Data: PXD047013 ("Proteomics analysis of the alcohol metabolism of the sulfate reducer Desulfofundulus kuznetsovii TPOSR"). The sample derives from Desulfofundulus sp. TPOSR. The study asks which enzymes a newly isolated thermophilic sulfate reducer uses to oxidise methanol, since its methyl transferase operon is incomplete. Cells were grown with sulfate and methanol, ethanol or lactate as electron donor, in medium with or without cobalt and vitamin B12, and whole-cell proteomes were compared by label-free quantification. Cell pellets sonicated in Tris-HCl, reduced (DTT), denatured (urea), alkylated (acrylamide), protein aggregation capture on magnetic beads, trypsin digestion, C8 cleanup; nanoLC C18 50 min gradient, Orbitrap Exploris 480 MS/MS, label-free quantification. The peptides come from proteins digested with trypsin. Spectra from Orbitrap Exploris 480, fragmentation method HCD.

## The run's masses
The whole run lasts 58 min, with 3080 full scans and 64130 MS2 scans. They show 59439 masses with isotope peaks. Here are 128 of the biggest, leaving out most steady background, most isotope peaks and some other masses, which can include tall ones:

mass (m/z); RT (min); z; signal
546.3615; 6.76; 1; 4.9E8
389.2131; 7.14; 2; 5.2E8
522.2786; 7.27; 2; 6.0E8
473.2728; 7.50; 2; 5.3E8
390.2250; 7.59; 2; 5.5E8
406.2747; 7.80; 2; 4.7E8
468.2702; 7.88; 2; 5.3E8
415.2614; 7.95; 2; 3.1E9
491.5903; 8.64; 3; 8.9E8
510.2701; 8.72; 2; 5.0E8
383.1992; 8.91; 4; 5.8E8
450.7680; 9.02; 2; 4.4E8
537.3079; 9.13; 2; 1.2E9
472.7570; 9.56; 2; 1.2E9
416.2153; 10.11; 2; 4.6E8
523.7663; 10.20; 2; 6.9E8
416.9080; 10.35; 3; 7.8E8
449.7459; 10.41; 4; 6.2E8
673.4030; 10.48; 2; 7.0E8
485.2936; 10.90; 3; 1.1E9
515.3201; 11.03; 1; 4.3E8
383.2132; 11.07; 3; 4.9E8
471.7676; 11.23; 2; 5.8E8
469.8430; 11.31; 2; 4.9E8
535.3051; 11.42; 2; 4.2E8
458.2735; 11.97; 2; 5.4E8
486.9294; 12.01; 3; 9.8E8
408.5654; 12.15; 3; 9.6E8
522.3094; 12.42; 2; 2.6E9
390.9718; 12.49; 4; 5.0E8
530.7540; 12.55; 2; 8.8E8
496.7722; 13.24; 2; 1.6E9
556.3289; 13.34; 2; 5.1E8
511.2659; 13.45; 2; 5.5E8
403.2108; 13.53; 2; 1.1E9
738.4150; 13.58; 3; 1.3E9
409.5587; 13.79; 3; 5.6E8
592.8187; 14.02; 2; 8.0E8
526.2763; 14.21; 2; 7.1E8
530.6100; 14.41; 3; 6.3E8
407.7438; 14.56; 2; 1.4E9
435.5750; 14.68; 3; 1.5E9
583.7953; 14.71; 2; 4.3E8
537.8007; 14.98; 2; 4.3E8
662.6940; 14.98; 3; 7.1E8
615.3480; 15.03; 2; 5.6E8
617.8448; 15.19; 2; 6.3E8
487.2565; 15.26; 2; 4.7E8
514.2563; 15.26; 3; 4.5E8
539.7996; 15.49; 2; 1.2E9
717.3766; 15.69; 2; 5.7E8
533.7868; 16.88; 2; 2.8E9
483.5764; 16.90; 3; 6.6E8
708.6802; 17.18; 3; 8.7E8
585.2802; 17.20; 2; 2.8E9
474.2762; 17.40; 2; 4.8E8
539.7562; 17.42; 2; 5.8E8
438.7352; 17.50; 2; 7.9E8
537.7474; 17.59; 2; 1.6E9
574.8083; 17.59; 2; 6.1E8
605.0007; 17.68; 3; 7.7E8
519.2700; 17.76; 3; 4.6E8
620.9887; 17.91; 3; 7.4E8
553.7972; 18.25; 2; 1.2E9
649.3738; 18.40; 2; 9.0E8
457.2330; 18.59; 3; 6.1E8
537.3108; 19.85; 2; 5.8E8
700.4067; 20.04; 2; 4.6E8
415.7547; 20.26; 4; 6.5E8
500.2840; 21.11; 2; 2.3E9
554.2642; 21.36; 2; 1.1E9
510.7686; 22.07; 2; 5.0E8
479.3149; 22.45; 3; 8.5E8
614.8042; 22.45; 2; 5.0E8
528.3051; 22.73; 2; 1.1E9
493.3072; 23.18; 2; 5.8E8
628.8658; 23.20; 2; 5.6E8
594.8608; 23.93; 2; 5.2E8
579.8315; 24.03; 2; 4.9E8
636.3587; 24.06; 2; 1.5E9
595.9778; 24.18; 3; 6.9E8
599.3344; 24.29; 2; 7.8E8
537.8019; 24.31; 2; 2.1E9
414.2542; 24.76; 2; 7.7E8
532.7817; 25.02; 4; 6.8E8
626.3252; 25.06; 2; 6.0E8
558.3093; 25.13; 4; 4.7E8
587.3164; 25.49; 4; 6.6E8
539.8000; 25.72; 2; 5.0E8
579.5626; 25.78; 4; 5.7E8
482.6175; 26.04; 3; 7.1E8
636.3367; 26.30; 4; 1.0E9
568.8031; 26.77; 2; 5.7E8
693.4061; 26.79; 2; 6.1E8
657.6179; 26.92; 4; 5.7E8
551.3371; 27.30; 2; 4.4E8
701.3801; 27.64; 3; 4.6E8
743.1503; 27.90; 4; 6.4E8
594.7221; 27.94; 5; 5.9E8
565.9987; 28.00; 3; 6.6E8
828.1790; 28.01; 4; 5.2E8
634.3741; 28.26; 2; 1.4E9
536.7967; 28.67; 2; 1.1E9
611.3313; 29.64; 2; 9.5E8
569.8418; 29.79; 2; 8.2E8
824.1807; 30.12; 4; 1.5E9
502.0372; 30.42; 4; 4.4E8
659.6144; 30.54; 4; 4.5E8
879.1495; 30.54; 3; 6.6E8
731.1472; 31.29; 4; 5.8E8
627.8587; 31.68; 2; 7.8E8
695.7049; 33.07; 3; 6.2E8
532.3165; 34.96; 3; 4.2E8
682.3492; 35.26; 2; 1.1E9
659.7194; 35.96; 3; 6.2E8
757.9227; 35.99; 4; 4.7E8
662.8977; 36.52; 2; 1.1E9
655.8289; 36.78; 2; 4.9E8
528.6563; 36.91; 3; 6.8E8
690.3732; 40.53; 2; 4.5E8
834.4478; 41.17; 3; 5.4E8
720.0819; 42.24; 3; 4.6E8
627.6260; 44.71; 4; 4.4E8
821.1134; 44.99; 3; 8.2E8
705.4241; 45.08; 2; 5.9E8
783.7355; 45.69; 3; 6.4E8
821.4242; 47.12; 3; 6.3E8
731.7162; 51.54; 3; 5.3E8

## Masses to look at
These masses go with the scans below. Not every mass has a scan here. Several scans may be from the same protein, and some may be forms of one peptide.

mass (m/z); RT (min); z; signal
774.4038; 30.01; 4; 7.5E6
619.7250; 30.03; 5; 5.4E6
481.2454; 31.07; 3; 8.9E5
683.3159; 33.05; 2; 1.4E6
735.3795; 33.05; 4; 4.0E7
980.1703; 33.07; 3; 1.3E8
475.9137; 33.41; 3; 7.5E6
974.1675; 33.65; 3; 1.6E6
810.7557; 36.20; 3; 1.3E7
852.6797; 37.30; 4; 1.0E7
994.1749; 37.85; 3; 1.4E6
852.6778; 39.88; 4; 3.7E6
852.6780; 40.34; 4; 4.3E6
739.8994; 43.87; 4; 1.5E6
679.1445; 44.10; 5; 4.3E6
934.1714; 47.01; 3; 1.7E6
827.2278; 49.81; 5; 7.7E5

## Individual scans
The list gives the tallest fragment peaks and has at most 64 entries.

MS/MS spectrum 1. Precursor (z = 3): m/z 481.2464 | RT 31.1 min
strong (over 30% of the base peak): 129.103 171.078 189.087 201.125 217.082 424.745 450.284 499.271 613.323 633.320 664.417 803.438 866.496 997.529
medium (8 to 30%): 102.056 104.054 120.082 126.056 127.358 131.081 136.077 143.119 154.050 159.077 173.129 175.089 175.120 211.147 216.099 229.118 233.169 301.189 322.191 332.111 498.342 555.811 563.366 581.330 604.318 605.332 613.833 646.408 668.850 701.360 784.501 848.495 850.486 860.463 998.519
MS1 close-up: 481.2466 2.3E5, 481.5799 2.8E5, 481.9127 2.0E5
Annotation:
y1 +R 175.120
y2 +F 322.191
y3 +K 450.284
y4 +I 563.366
y5 +T 664.417
y6 +W[Oxidation] 866.496
y7 +M 997.529
y7++ 499.271
y8++ +I 555.811
y9++ +D 613.323
b2 +SE 217.082
b3 +D 332.111
y5-H2O 646.408
y6-H2O++ 424.745
y9-H2O++ 604.318
y10-H2O++ 668.850
a2 189.087
int. DI-CO 201.125
int. DI 229.118
immonium E 102.056
immonium M 104.054
immonium F 120.082
Matches:
1. SEDIMW[Oxidation]TIKFR (prob. 90%)
2. SEDIM[Oxidation]WTIKFR (prob. 5%)
The peaks do not settle the modification site.
Source protein: Dissimilatory adenylylsulfate reductase beta subunit (SAMN02745219_03057, A0A1M6L4Y0, Desulfofundulus thermosubterraneus)

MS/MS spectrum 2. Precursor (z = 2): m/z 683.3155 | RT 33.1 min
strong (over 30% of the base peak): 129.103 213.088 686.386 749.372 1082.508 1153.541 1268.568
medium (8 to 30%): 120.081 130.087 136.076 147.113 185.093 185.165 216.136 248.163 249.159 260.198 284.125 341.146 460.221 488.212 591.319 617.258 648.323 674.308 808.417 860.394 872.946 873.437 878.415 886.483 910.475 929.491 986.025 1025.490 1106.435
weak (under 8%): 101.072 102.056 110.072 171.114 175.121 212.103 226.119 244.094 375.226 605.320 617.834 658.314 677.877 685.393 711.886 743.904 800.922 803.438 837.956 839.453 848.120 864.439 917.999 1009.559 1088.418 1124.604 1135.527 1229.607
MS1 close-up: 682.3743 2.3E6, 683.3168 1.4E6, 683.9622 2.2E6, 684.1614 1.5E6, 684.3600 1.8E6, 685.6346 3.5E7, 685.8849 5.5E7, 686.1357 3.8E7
Annotation:
y1 +K 147.113
y2 +L 260.198
y3 +D 375.226
y6 +GTD 648.323
y7 +T 749.372
y8 +E 878.415
y9 +F 1025.490
y10 +G 1082.508
y11 +A 1153.541
y12 +D 1268.568
b2 +PD 213.088
b3 +A 284.125
b4 +G 341.146
b5 +F 488.212
b6 +E 617.258
b11 1106.435
y1-H2O 129.103
y1-NH3 130.087
y11-H2O 1135.527
b11-H2O 1088.418
a2 185.093
a5 460.221
prec-H2O++ 674.308
int. DAG 244.094
immonium E 102.056
immonium F 120.081
Matches:
1. PDAGFETGTDDLK (prob. 99%)
Source protein: Dissimilatory adenylylsulfate reductase beta subunit (SAMN02745219_03057, A0A1M6L4Y0, Desulfofundulus thermosubterraneus)

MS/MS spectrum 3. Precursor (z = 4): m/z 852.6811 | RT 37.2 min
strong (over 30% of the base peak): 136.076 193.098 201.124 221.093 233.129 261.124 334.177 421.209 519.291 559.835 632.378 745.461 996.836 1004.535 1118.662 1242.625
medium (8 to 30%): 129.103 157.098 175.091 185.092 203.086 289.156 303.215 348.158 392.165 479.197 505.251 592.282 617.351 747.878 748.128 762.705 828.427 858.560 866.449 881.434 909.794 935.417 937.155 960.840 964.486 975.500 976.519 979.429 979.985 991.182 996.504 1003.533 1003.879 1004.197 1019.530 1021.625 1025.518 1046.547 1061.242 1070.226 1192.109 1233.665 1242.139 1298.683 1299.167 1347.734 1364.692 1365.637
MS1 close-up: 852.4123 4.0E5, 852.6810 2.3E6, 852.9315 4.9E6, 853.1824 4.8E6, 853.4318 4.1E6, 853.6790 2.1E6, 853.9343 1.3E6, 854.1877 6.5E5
Annotation: none made
Matches: unassigned

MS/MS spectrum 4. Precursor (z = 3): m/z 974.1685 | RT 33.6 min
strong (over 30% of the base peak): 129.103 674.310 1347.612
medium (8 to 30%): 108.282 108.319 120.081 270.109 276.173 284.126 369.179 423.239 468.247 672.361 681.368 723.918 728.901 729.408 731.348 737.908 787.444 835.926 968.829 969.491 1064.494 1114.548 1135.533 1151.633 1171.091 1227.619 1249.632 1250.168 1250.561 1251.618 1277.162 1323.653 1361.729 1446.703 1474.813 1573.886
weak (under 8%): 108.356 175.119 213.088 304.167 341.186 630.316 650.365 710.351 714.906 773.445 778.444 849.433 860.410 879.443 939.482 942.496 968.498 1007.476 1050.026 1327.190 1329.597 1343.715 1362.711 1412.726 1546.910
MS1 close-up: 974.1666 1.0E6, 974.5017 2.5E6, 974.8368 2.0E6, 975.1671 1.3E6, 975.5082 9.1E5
Annotation:
y6 630.316
y8 +ET 860.410
y9 +F 1007.476
y10 +G 1064.494
y11 +A 1135.533
y12 +D 1250.561
y13 +P 1347.612
y13++ 674.310
y24++ 1249.632
b2 +FK 276.173
b3 +F 423.239
b12 1361.729
b12++ 681.368
b13 +I 1474.813
b13++ 737.908
b14 +V 1573.886
b14++ 787.444
y1-H2O 129.103
y13-H2O 1329.597
b12-H2O 1343.715
b12-H2O++ 672.361
b13-H2O++ 728.901
b14-H2O++ 778.444
prec-NH3+++ 968.498
int. PD 213.088
int. PEG 284.126
immonium F 120.081
b13-H2O++ isotope 729.408
Matches:
1. FKFPIRTTPEGSIVPDAGFETGT[Dehydrated]DDLK (prob. 15%)
2. FKFPIRTTPEGSIVPDAGFETGTD[Dehydrated]DLK (prob. 10%)
3. FKFPIRTTPEGSIVPDAGFETGTDD[Dehydrated]LK (prob. 10%)
4. anything else (prob. 65%)
The peaks do not settle the modification site.
Source protein: Dissimilatory adenylylsulfate reductase beta subunit (SAMN02745219_03057, A0A1M6L4Y0, Desulfofundulus thermosubterraneus), if the peptide is right

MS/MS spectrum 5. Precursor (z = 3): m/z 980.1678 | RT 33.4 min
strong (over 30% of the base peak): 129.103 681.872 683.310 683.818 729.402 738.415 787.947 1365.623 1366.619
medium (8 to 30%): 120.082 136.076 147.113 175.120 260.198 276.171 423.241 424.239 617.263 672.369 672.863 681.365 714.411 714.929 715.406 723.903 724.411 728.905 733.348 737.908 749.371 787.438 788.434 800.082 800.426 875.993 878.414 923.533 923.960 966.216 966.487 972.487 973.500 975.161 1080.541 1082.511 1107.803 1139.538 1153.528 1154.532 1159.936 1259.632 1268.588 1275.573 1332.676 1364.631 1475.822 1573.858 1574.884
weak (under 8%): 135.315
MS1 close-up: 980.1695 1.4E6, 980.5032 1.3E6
Against scan 2, this peptide measures about 1572.87 Da heavier. The two peak together, so the shorter may have broken off the longer in the ion source. Recurring here: that scan's y1, y2, y7, y8, y10 and y11.
Annotation:
y1 +K 147.113
y2 +L 260.198
y7 749.371
y8 +E 878.414
y10 +GF 1082.511
y11 +A 1153.528
y13 +PD 1365.623
y13++ 683.310
b2 +FK 276.171
b3 +F 423.241
b12++ 681.365
b13++ +I 737.908
b14 +V 1573.858
b14++ 787.438
y1-H2O 129.103
b12-H2O++ 672.369
b13-H2O++ 728.905
b13-NH3++ 729.402
int. PDAGFE 617.263
immonium F 120.082
y13++ isotope 683.818
y11 isotope 1154.532
y13 isotope 1366.619
Matches:
1. FKFPIRTTPEGSIVPDAGFETGTDDLK (prob. 90%)
Source protein: Dissimilatory adenylylsulfate reductase beta subunit (SAMN02745219_03057, A0A1M6L4Y0, Desulfofundulus thermosubterraneus)

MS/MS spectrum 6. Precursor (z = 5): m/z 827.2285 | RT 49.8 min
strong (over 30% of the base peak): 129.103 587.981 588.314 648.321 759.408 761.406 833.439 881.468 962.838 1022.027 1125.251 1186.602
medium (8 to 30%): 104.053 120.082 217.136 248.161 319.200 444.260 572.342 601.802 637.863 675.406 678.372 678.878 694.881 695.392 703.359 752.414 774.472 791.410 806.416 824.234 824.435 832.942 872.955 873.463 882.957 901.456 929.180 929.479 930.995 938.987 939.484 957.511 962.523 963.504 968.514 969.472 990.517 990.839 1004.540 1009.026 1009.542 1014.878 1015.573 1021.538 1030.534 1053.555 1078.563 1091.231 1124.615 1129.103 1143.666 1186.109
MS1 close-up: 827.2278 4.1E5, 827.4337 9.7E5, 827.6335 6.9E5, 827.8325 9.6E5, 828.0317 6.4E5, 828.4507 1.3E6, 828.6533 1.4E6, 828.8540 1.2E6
Annotation:
y2 +TK 248.161
y3 +A 319.200
y6 +KEV 675.406
y7 +V 774.472
y11 1143.666
y11++ 572.342
y26+++ 962.523
b6 648.321
b7 +I 761.406
b19++ 1030.534
y1-H2O 129.103
b18-NH3++ 957.511
b19-H2O++ 1021.538
b19-NH3++ 1022.027
b20-NH3++ 1078.563
b21-NH3++ 1129.103
b22-H2O++ 1186.109
b22-NH3++ 1186.602
immonium M 104.053
immonium F 120.082
Matches:
1. KFGSPMITNDGVTIAREIELTDPLENM[Oxidation]GAQLVKEVATK (prob. 60%)
2. anything else (prob. 40%)
Source protein: a variant or close relative of Chaperonin GroEL (groEL, A0A1M6E6S5, Desulfofundulus thermosubterraneus), if the peptide is right

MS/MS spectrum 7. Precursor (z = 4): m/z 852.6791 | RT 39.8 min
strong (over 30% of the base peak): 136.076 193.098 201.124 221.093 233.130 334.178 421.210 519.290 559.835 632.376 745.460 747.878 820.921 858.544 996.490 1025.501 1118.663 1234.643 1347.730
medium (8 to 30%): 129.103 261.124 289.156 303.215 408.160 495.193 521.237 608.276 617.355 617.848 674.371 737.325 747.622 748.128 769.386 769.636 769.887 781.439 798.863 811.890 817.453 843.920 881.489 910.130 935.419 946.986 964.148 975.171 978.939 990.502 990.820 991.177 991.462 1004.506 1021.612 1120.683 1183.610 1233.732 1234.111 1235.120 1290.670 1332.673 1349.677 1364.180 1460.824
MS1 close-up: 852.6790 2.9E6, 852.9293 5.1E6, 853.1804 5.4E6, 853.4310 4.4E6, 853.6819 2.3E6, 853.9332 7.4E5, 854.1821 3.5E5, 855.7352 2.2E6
Annotation: none made
Matches: unassigned

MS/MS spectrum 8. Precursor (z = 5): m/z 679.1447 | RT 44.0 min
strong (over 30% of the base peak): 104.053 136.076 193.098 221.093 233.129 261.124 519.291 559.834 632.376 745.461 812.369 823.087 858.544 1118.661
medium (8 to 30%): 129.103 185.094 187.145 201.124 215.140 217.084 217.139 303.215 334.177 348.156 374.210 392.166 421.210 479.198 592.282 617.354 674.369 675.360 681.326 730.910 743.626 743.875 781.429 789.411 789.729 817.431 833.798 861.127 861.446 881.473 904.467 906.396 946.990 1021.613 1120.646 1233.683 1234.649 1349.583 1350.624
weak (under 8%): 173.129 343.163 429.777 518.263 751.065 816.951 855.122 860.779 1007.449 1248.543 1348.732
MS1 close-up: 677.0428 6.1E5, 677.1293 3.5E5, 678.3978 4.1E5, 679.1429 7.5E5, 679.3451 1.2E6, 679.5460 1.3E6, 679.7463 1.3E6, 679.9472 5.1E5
Annotation: none made
Matches: no confident match

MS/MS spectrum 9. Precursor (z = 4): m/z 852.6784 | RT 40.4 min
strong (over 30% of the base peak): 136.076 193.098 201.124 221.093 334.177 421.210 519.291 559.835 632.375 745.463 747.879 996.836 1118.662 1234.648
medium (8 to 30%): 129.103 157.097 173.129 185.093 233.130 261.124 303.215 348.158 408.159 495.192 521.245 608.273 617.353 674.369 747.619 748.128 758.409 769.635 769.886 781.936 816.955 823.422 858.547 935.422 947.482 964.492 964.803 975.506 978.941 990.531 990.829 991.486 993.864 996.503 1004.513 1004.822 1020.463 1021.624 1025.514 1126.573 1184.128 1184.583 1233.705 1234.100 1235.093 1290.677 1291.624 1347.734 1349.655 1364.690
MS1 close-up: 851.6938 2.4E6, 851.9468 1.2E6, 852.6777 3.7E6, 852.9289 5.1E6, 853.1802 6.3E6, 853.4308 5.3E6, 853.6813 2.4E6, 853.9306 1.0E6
Annotation: none made
Matches: not identified

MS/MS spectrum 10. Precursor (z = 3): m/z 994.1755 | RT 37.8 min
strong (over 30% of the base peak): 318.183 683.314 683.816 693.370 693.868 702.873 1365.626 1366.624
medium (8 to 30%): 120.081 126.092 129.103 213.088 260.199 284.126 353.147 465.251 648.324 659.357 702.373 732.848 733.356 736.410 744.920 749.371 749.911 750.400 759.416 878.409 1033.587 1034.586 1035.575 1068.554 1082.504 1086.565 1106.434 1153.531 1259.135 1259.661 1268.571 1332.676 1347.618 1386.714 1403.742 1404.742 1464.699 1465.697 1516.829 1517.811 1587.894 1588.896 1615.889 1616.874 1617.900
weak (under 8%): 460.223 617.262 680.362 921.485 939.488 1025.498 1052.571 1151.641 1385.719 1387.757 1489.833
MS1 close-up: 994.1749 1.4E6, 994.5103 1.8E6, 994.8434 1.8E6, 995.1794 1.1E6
Against scan 5, the neutral mass is about 42.02 Da heavier. The peaks in common include scan 5's y2, y7, y8, y10, y11, y13 and y13++. Shifted by that mass, divided by the ion's charge: that scan's b12++ to 702.373, b14 to 1615.889.
Annotation:
y2 +LK 260.199
y6 648.324
y7 +T 749.371
y8 +E 878.409
y10 +GF 1082.504
y11 +A 1153.531
y12 +D 1268.571
y13 +P 1365.626
y13++ 683.314
y14 +V 1464.699
y14++ 732.848
b2 +FK[Acetyl] 318.183
b3 +F 465.251
b8 1033.587
b12 1403.742
b12++ 702.373
b13 +I 1516.829
b14 +V 1615.889
y1-H2O 129.103
y13-H2O 1347.618
b12-H2O 1385.719
b12-NH3 1386.714
b12-H2O++ 693.370
b12-NH3++ 693.868
b13-H2O++ 749.911
b13-NH3++ 750.400
a14 1587.894
int. PD 213.088
int. PEG 284.126
int. PDAGFE 617.262
immonium F 120.081
immonium K(ac)-NH3 126.092
y13++ isotope 683.816
b12++ isotope 702.873
b8 isotope 1034.586
y13 isotope 1366.624
b12 isotope 1404.742
y14 isotope 1465.697
a14 isotope 1588.896
Matches:
1. FK[Acetyl]FPIRTTPEGSIVPDAGFETGTDDLK (prob. 98%)
Source protein: Dissimilatory adenylylsulfate reductase beta subunit (SAMN02745219_03057, A0A1M6L4Y0, Desulfofundulus thermosubterraneus)

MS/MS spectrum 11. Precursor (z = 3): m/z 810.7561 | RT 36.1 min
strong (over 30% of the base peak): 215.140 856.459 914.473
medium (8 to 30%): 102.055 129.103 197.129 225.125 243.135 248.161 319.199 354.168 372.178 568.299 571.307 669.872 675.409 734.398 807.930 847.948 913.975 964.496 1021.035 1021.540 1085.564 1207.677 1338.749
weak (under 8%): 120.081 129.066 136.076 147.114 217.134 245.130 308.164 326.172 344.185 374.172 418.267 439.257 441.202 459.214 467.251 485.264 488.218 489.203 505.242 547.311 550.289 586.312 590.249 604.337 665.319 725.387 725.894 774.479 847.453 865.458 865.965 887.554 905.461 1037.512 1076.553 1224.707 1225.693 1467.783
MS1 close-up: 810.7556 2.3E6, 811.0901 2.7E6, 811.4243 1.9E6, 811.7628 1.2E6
Annotation:
y1 +K 147.114
y2 +T 248.161
y3 +A 319.199
y4 +V 418.267
y5 +E 547.311
y6 +K 675.409
y7 +V 774.479
y8 +L 887.554
b2 +EI 243.135
b3 +E 372.178
b4 +L 485.264
b5 +T 586.312
y1-H2O 129.103
y15-NH3++ 807.930
y16-NH3++ 856.459
y17-NH3++ 913.975
y18-NH3++ 964.496
y19-NH3++ 1021.035
y20-NH3++ 1085.564
b2-H2O 225.125
b3-H2O 354.168
b4-H2O 467.251
b5-H2O 568.299
a1 102.055
a2 215.140
a3 344.185
int. GA 129.066
int. DPL 326.172
int. ELTD 459.214
int. LEN[Deamidated]M 489.203
y17-NH3++ isotope 914.473
y19-NH3++ isotope 1021.540
Matches:
1. EIELTDPLEN[Deamidated]MGAQLVKEVATK as its M+1 isotope (prob. 70%)
2. EIELTDPLENMGAQ[Deamidated]LVKEVATK as its M+1 isotope (prob. 15%)
3. anything else (prob. 15%)
Source protein: a variant or close relative of Chaperonin GroEL (groEL, A0A1M6E6S5, Desulfofundulus thermosubterraneus)

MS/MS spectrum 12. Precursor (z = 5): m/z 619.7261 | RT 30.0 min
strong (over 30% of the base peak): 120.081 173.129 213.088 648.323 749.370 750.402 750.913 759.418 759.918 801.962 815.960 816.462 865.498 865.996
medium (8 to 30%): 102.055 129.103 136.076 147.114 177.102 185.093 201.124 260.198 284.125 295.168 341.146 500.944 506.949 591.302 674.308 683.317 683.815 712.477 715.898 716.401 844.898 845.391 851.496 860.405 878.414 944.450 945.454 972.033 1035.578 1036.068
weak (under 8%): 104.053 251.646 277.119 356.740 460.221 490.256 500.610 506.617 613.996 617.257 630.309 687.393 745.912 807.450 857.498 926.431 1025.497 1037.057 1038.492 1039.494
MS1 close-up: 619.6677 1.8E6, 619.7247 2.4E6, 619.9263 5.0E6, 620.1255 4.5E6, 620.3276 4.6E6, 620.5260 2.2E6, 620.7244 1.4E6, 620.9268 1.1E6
Relative to scan 5, the neutral mass is about 156.11 Da heavier. Recurring here: scan 5's y1, y2, y7, y8 and y13++. Moved by the same mass, divided by the ion's charge: that scan's b12++ to 759.418 (b13++ here), b13++ to 815.960 (b14++ here), b14++ to 865.498 (b15++ here).
Annotation:
y1 +K 147.114
y2 +L 260.198
y4 +DD 490.256
y5 +T 591.302
y6 +G 648.323
y7 +T 749.370
y8 +E 878.414
y9 +F 1025.497
y13++ 683.317
b11++ 687.393
b12++ +G 715.898
b13++ +S 759.418
b13+++ 506.617
b14++ +I 815.960
b15++ +V 865.498
b19++ 1035.578
y1-H2O 129.103
y6-H2O 630.309
y8-H2O 860.405
y13-H2O++ 674.308
b13-NH3++ 750.913
b14-NH3++ 807.450
int. SI-CO 173.129
int. PD-CO 185.093
int. SI 201.124
int. PD 213.088
int. FE 277.119
int. PEG 284.125
int. PDAG 341.146
int. PDAGFE 617.257
immonium E 102.055
immonium F 120.081
b13+++ isotope 506.949
y13++ isotope 683.815
b12++ isotope 716.401
b13++ isotope 759.918
b14++ isotope 816.462
b15++ isotope 865.996
Matches:
1. RFKFPIRTTPEGSIVPDAGFETGTDDLK (prob. 90%)
Source protein: Dissimilatory adenylylsulfate reductase beta subunit (SAMN02745219_03057, A0A1M6L4Y0, Desulfofundulus thermosubterraneus)

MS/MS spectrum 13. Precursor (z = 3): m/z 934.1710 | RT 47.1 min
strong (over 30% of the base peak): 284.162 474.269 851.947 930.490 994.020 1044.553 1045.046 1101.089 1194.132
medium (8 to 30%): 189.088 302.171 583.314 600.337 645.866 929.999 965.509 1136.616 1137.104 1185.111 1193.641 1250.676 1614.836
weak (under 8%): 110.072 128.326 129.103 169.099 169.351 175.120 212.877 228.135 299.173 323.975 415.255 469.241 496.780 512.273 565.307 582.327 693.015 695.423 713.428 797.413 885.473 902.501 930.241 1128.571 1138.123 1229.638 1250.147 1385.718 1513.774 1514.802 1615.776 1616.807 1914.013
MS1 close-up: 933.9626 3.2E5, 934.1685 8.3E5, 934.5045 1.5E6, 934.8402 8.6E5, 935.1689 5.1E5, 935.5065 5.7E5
Annotation:
y1 +R 175.120
y4 +PTT 474.269
y11++ 645.866
y15++ 851.947
y17++ +GV 929.999
y18++ +A 965.509
y19++ +G 994.020
y20++ +T 1044.553
y21++ +L 1101.089
y22++ +A 1136.616
y23++ +N 1193.641
y24++ +L 1250.147
b2 +ST 189.088
b3 +L 302.171
b4 +L 415.255
b6 +NA 600.337
b7 +L 713.428
y23-NH3++ 1185.111
b3-H2O 284.162
b5-NH3 512.273
b6-H2O 582.327
b6-NH3 583.314
b7-H2O 695.423
int. PA 169.099
int. LN 228.135
int. LNA 299.173
y20++ isotope 1045.046
Matches:
1. STLLNALTGAGVPAEDKLFAT[Formyl]LDPTTR (prob. 70%)
2. anything else (prob. 30%)
Source protein: GTPase HflX (hflX, A0A1M6GTI5, Desulfofundulus thermosubterraneus), if the peptide is right

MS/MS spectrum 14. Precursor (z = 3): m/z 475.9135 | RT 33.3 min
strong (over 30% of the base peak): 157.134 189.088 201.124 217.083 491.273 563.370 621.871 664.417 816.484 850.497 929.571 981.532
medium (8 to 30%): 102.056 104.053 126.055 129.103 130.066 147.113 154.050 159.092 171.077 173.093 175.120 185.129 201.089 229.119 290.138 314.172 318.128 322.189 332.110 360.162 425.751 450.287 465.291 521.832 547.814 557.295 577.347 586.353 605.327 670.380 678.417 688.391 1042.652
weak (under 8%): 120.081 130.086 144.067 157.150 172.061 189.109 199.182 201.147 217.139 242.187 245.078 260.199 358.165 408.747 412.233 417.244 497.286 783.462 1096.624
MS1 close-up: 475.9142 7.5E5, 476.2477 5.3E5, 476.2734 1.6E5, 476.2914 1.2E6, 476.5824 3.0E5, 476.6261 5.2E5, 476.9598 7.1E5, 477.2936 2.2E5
Against scan 1, the neutral mass is about 16.00 Da lighter. The peaks in common include that scan's b2, b3, y1, y2, y3, y4 and y5. Shifted by that mass, divided by the ion's charge: that scan's y6 to 850.497, y7 to 981.532, y7++ to 491.273, y8++ to 547.814, y9++ to 605.327.
Annotation:
y1 +R 175.120
y2 +F 322.189
y3 +K 450.287
y4 +I 563.370
y5 +T 664.417
y6 +W 850.497
y6++ 425.751
y7 +M 981.532
y7++ 491.273
y8++ +I 547.814
y9++ +D 605.327
b2 +SE 217.083
b3 +D 332.110
a2 189.088
int. DI-CO 201.124
int. DI 229.119
int. IK 242.187
int. ED 245.078
int. MW 318.128
int. EDI 358.165
int. DIM 360.162
immonium E 102.056
immonium M 104.053
immonium F 120.081
immonium W 159.092
Matches:
1. SEDIMWTIKFR (prob. 99%)
Source protein: Dissimilatory adenylylsulfate reductase beta subunit (SAMN02745219_03057, A0A1M6L4Y0, Desulfofundulus thermosubterraneus)

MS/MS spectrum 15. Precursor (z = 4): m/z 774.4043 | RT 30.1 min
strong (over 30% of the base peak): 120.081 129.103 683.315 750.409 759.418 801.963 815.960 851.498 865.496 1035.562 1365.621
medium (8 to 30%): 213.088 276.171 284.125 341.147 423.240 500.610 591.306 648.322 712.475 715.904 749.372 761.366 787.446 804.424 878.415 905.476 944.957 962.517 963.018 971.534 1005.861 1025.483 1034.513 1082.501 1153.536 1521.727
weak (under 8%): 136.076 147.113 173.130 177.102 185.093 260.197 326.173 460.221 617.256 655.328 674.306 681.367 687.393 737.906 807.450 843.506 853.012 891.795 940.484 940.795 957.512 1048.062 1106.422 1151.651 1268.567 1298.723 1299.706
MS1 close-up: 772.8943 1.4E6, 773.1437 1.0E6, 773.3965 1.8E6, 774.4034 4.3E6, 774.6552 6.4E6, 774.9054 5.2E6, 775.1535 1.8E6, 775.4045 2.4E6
The same neutral mass as scan 12, at another charge and at about the same time. Shared peaks include scan 12's y1, y2, y5, y6, y7, y8, y9 and y13++.
Annotation:
y1 +K 147.113
y2 +L 260.197
y5 +TDD 591.306
y6 +G 648.322
y7 +T 749.372
y8 +E 878.415
y9 +F 1025.483
y10 +G 1082.501
y11 +A 1153.536
y12 +D 1268.567
y13 +P 1365.621
y13++ 683.315
b11++ 687.393
b12++ +G 715.904
b13++ +S 759.418
b14++ +I 815.960
b15++ +V 865.496
b17++ +PD 971.534
b19++ +AG 1035.562
y1-H2O 129.103
y13-H2O++ 674.306
b13-H2O++ 750.409
b14-NH3++ 807.450
b17-NH3++ 963.018
int. PD-CO 185.093
int. PD 213.088
int. FK 276.171
int. PEG 284.125
int. PDAG 341.147
int. FKF 423.240
int. PDAGFE 617.256
immonium F 120.081
Matches:
1. RFKFPIRTTPEGSIVPDAGFETGTDDLK (prob. 99%)
Source protein: Dissimilatory adenylylsulfate reductase beta subunit (SAMN02745219_03057, A0A1M6L4Y0, Desulfofundulus thermosubterraneus)

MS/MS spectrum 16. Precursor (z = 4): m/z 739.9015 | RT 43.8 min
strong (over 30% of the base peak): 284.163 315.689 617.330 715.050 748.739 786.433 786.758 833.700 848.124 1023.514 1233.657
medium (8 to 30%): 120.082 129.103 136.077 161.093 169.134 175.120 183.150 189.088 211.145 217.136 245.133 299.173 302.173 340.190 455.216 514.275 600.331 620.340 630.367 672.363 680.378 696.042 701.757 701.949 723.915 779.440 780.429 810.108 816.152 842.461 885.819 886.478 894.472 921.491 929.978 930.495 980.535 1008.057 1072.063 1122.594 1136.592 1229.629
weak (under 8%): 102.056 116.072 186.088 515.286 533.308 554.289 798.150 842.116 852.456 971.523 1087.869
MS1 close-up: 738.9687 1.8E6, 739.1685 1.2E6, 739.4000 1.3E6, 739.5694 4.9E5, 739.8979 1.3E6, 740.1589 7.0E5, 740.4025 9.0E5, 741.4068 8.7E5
Annotation:
y1 +R 175.120
y4 +TTR 533.308
y5 +P 630.367
y5++ 315.689
y12++ 723.915
y16++ 929.978
y16+++ 620.340
y18++ +GV 1008.057
y18+++ 672.363
y19+++ +A 696.042
y20++ +G 1072.063
y20+++ 715.050
y21++ +T 1122.594
y21+++ 748.739
y22+++ +L 786.433
y23+++ +A 810.108
y24+++ +N 848.124
y25+++ +L 885.819
b2 +ST 189.088
b3 +L 302.173
b6 +LNA 600.331
y16-NH3++ 921.491
b3-H2O 284.163
a2 161.093
int. NA 186.088
int. LNA 299.173
int. T[Formyl]LDP 455.216
immonium E 102.056
immonium F 120.082
Matches:
1. STLLNALTGAGVPAEDKLFAT[Formyl]LDPTTRR (prob. 50%)
2. STLLNALTGAGVPAEDK[Formyl]LFATLDPTTRR (prob. 15%)
3. anything else (prob. 35%)
The peaks do not settle the modification site.
Source protein: GTPase HflX (hflX, A0A1M6GTI5, Desulfofundulus thermosubterraneus), if the peptide is right

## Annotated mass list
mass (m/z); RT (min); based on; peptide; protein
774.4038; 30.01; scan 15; RFKFPIRTTPEGSIVPDAGFETGTDDLK; Dissimilatory adenylylsulfate reductase beta subunit (A0A1M6L4Y0)
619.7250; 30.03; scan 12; RFKFPIRTTPEGSIVPDAGFETGTDDLK; Dissimilatory adenylylsulfate reductase beta subunit (A0A1M6L4Y0)
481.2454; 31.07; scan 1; SEDIMW[Oxidation]TIKFR (site uncertain); Dissimilatory adenylylsulfate reductase beta subunit (A0A1M6L4Y0)
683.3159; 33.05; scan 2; PDAGFETGTDDLK; Dissimilatory adenylylsulfate reductase beta subunit (A0A1M6L4Y0)
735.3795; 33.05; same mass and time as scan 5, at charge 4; FKFPIRTTPEGSIVPDAGFETGTDDLK; Dissimilatory adenylylsulfate reductase beta subunit (A0A1M6L4Y0)
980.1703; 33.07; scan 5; FKFPIRTTPEGSIVPDAGFETGTDDLK; Dissimilatory adenylylsulfate reductase beta subunit (A0A1M6L4Y0)
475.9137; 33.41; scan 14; SEDIMWTIKFR; Dissimilatory adenylylsulfate reductase beta subunit (A0A1M6L4Y0)
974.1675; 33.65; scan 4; FKFPIRTTPEGSIVPDAGFETGT[Dehydrated]DDLK (only a guess); Dissimilatory adenylylsulfate reductase beta subunit (A0A1M6L4Y0), if the peptide is right
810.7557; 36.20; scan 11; EIELTDPLEN[Deamidated]MGAQLVKEVATK as its M+1 isotope (uncertain); a variant or close relative of groEL
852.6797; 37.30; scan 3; unassigned; -
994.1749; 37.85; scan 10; FK[Acetyl]FPIRTTPEGSIVPDAGFETGTDDLK; Dissimilatory adenylylsulfate reductase beta subunit (A0A1M6L4Y0)
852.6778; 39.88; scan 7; unassigned; -
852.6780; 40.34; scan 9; unassigned; -
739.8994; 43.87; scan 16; STLLNALTGAGVPAEDKLFAT[Formyl]LDPTTRR (uncertain); hflX, if the peptide is right
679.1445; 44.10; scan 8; unassigned; -
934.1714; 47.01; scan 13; STLLNALTGAGVPAEDKLFAT[Formyl]LDPTTR (uncertain); hflX, if the peptide is right
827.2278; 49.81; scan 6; KFGSPMITNDGVTIAREIELTDPLENM[Oxidation]GAQLVKEVATK (uncertain); a variant or close relative of groEL, if the peptide is right

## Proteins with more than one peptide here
- Scans 1, 2, 5, 10, 12, 14 and 15: 4 peptides of Dissimilatory adenylylsulfate reductase beta subunit (SAMN02745219_03057, A0A1M6L4Y0, Desulfofundulus thermosubterraneus). These scans cover residues 83-93 and 99-126 of its 146 residues. Scan 4 may belong here too.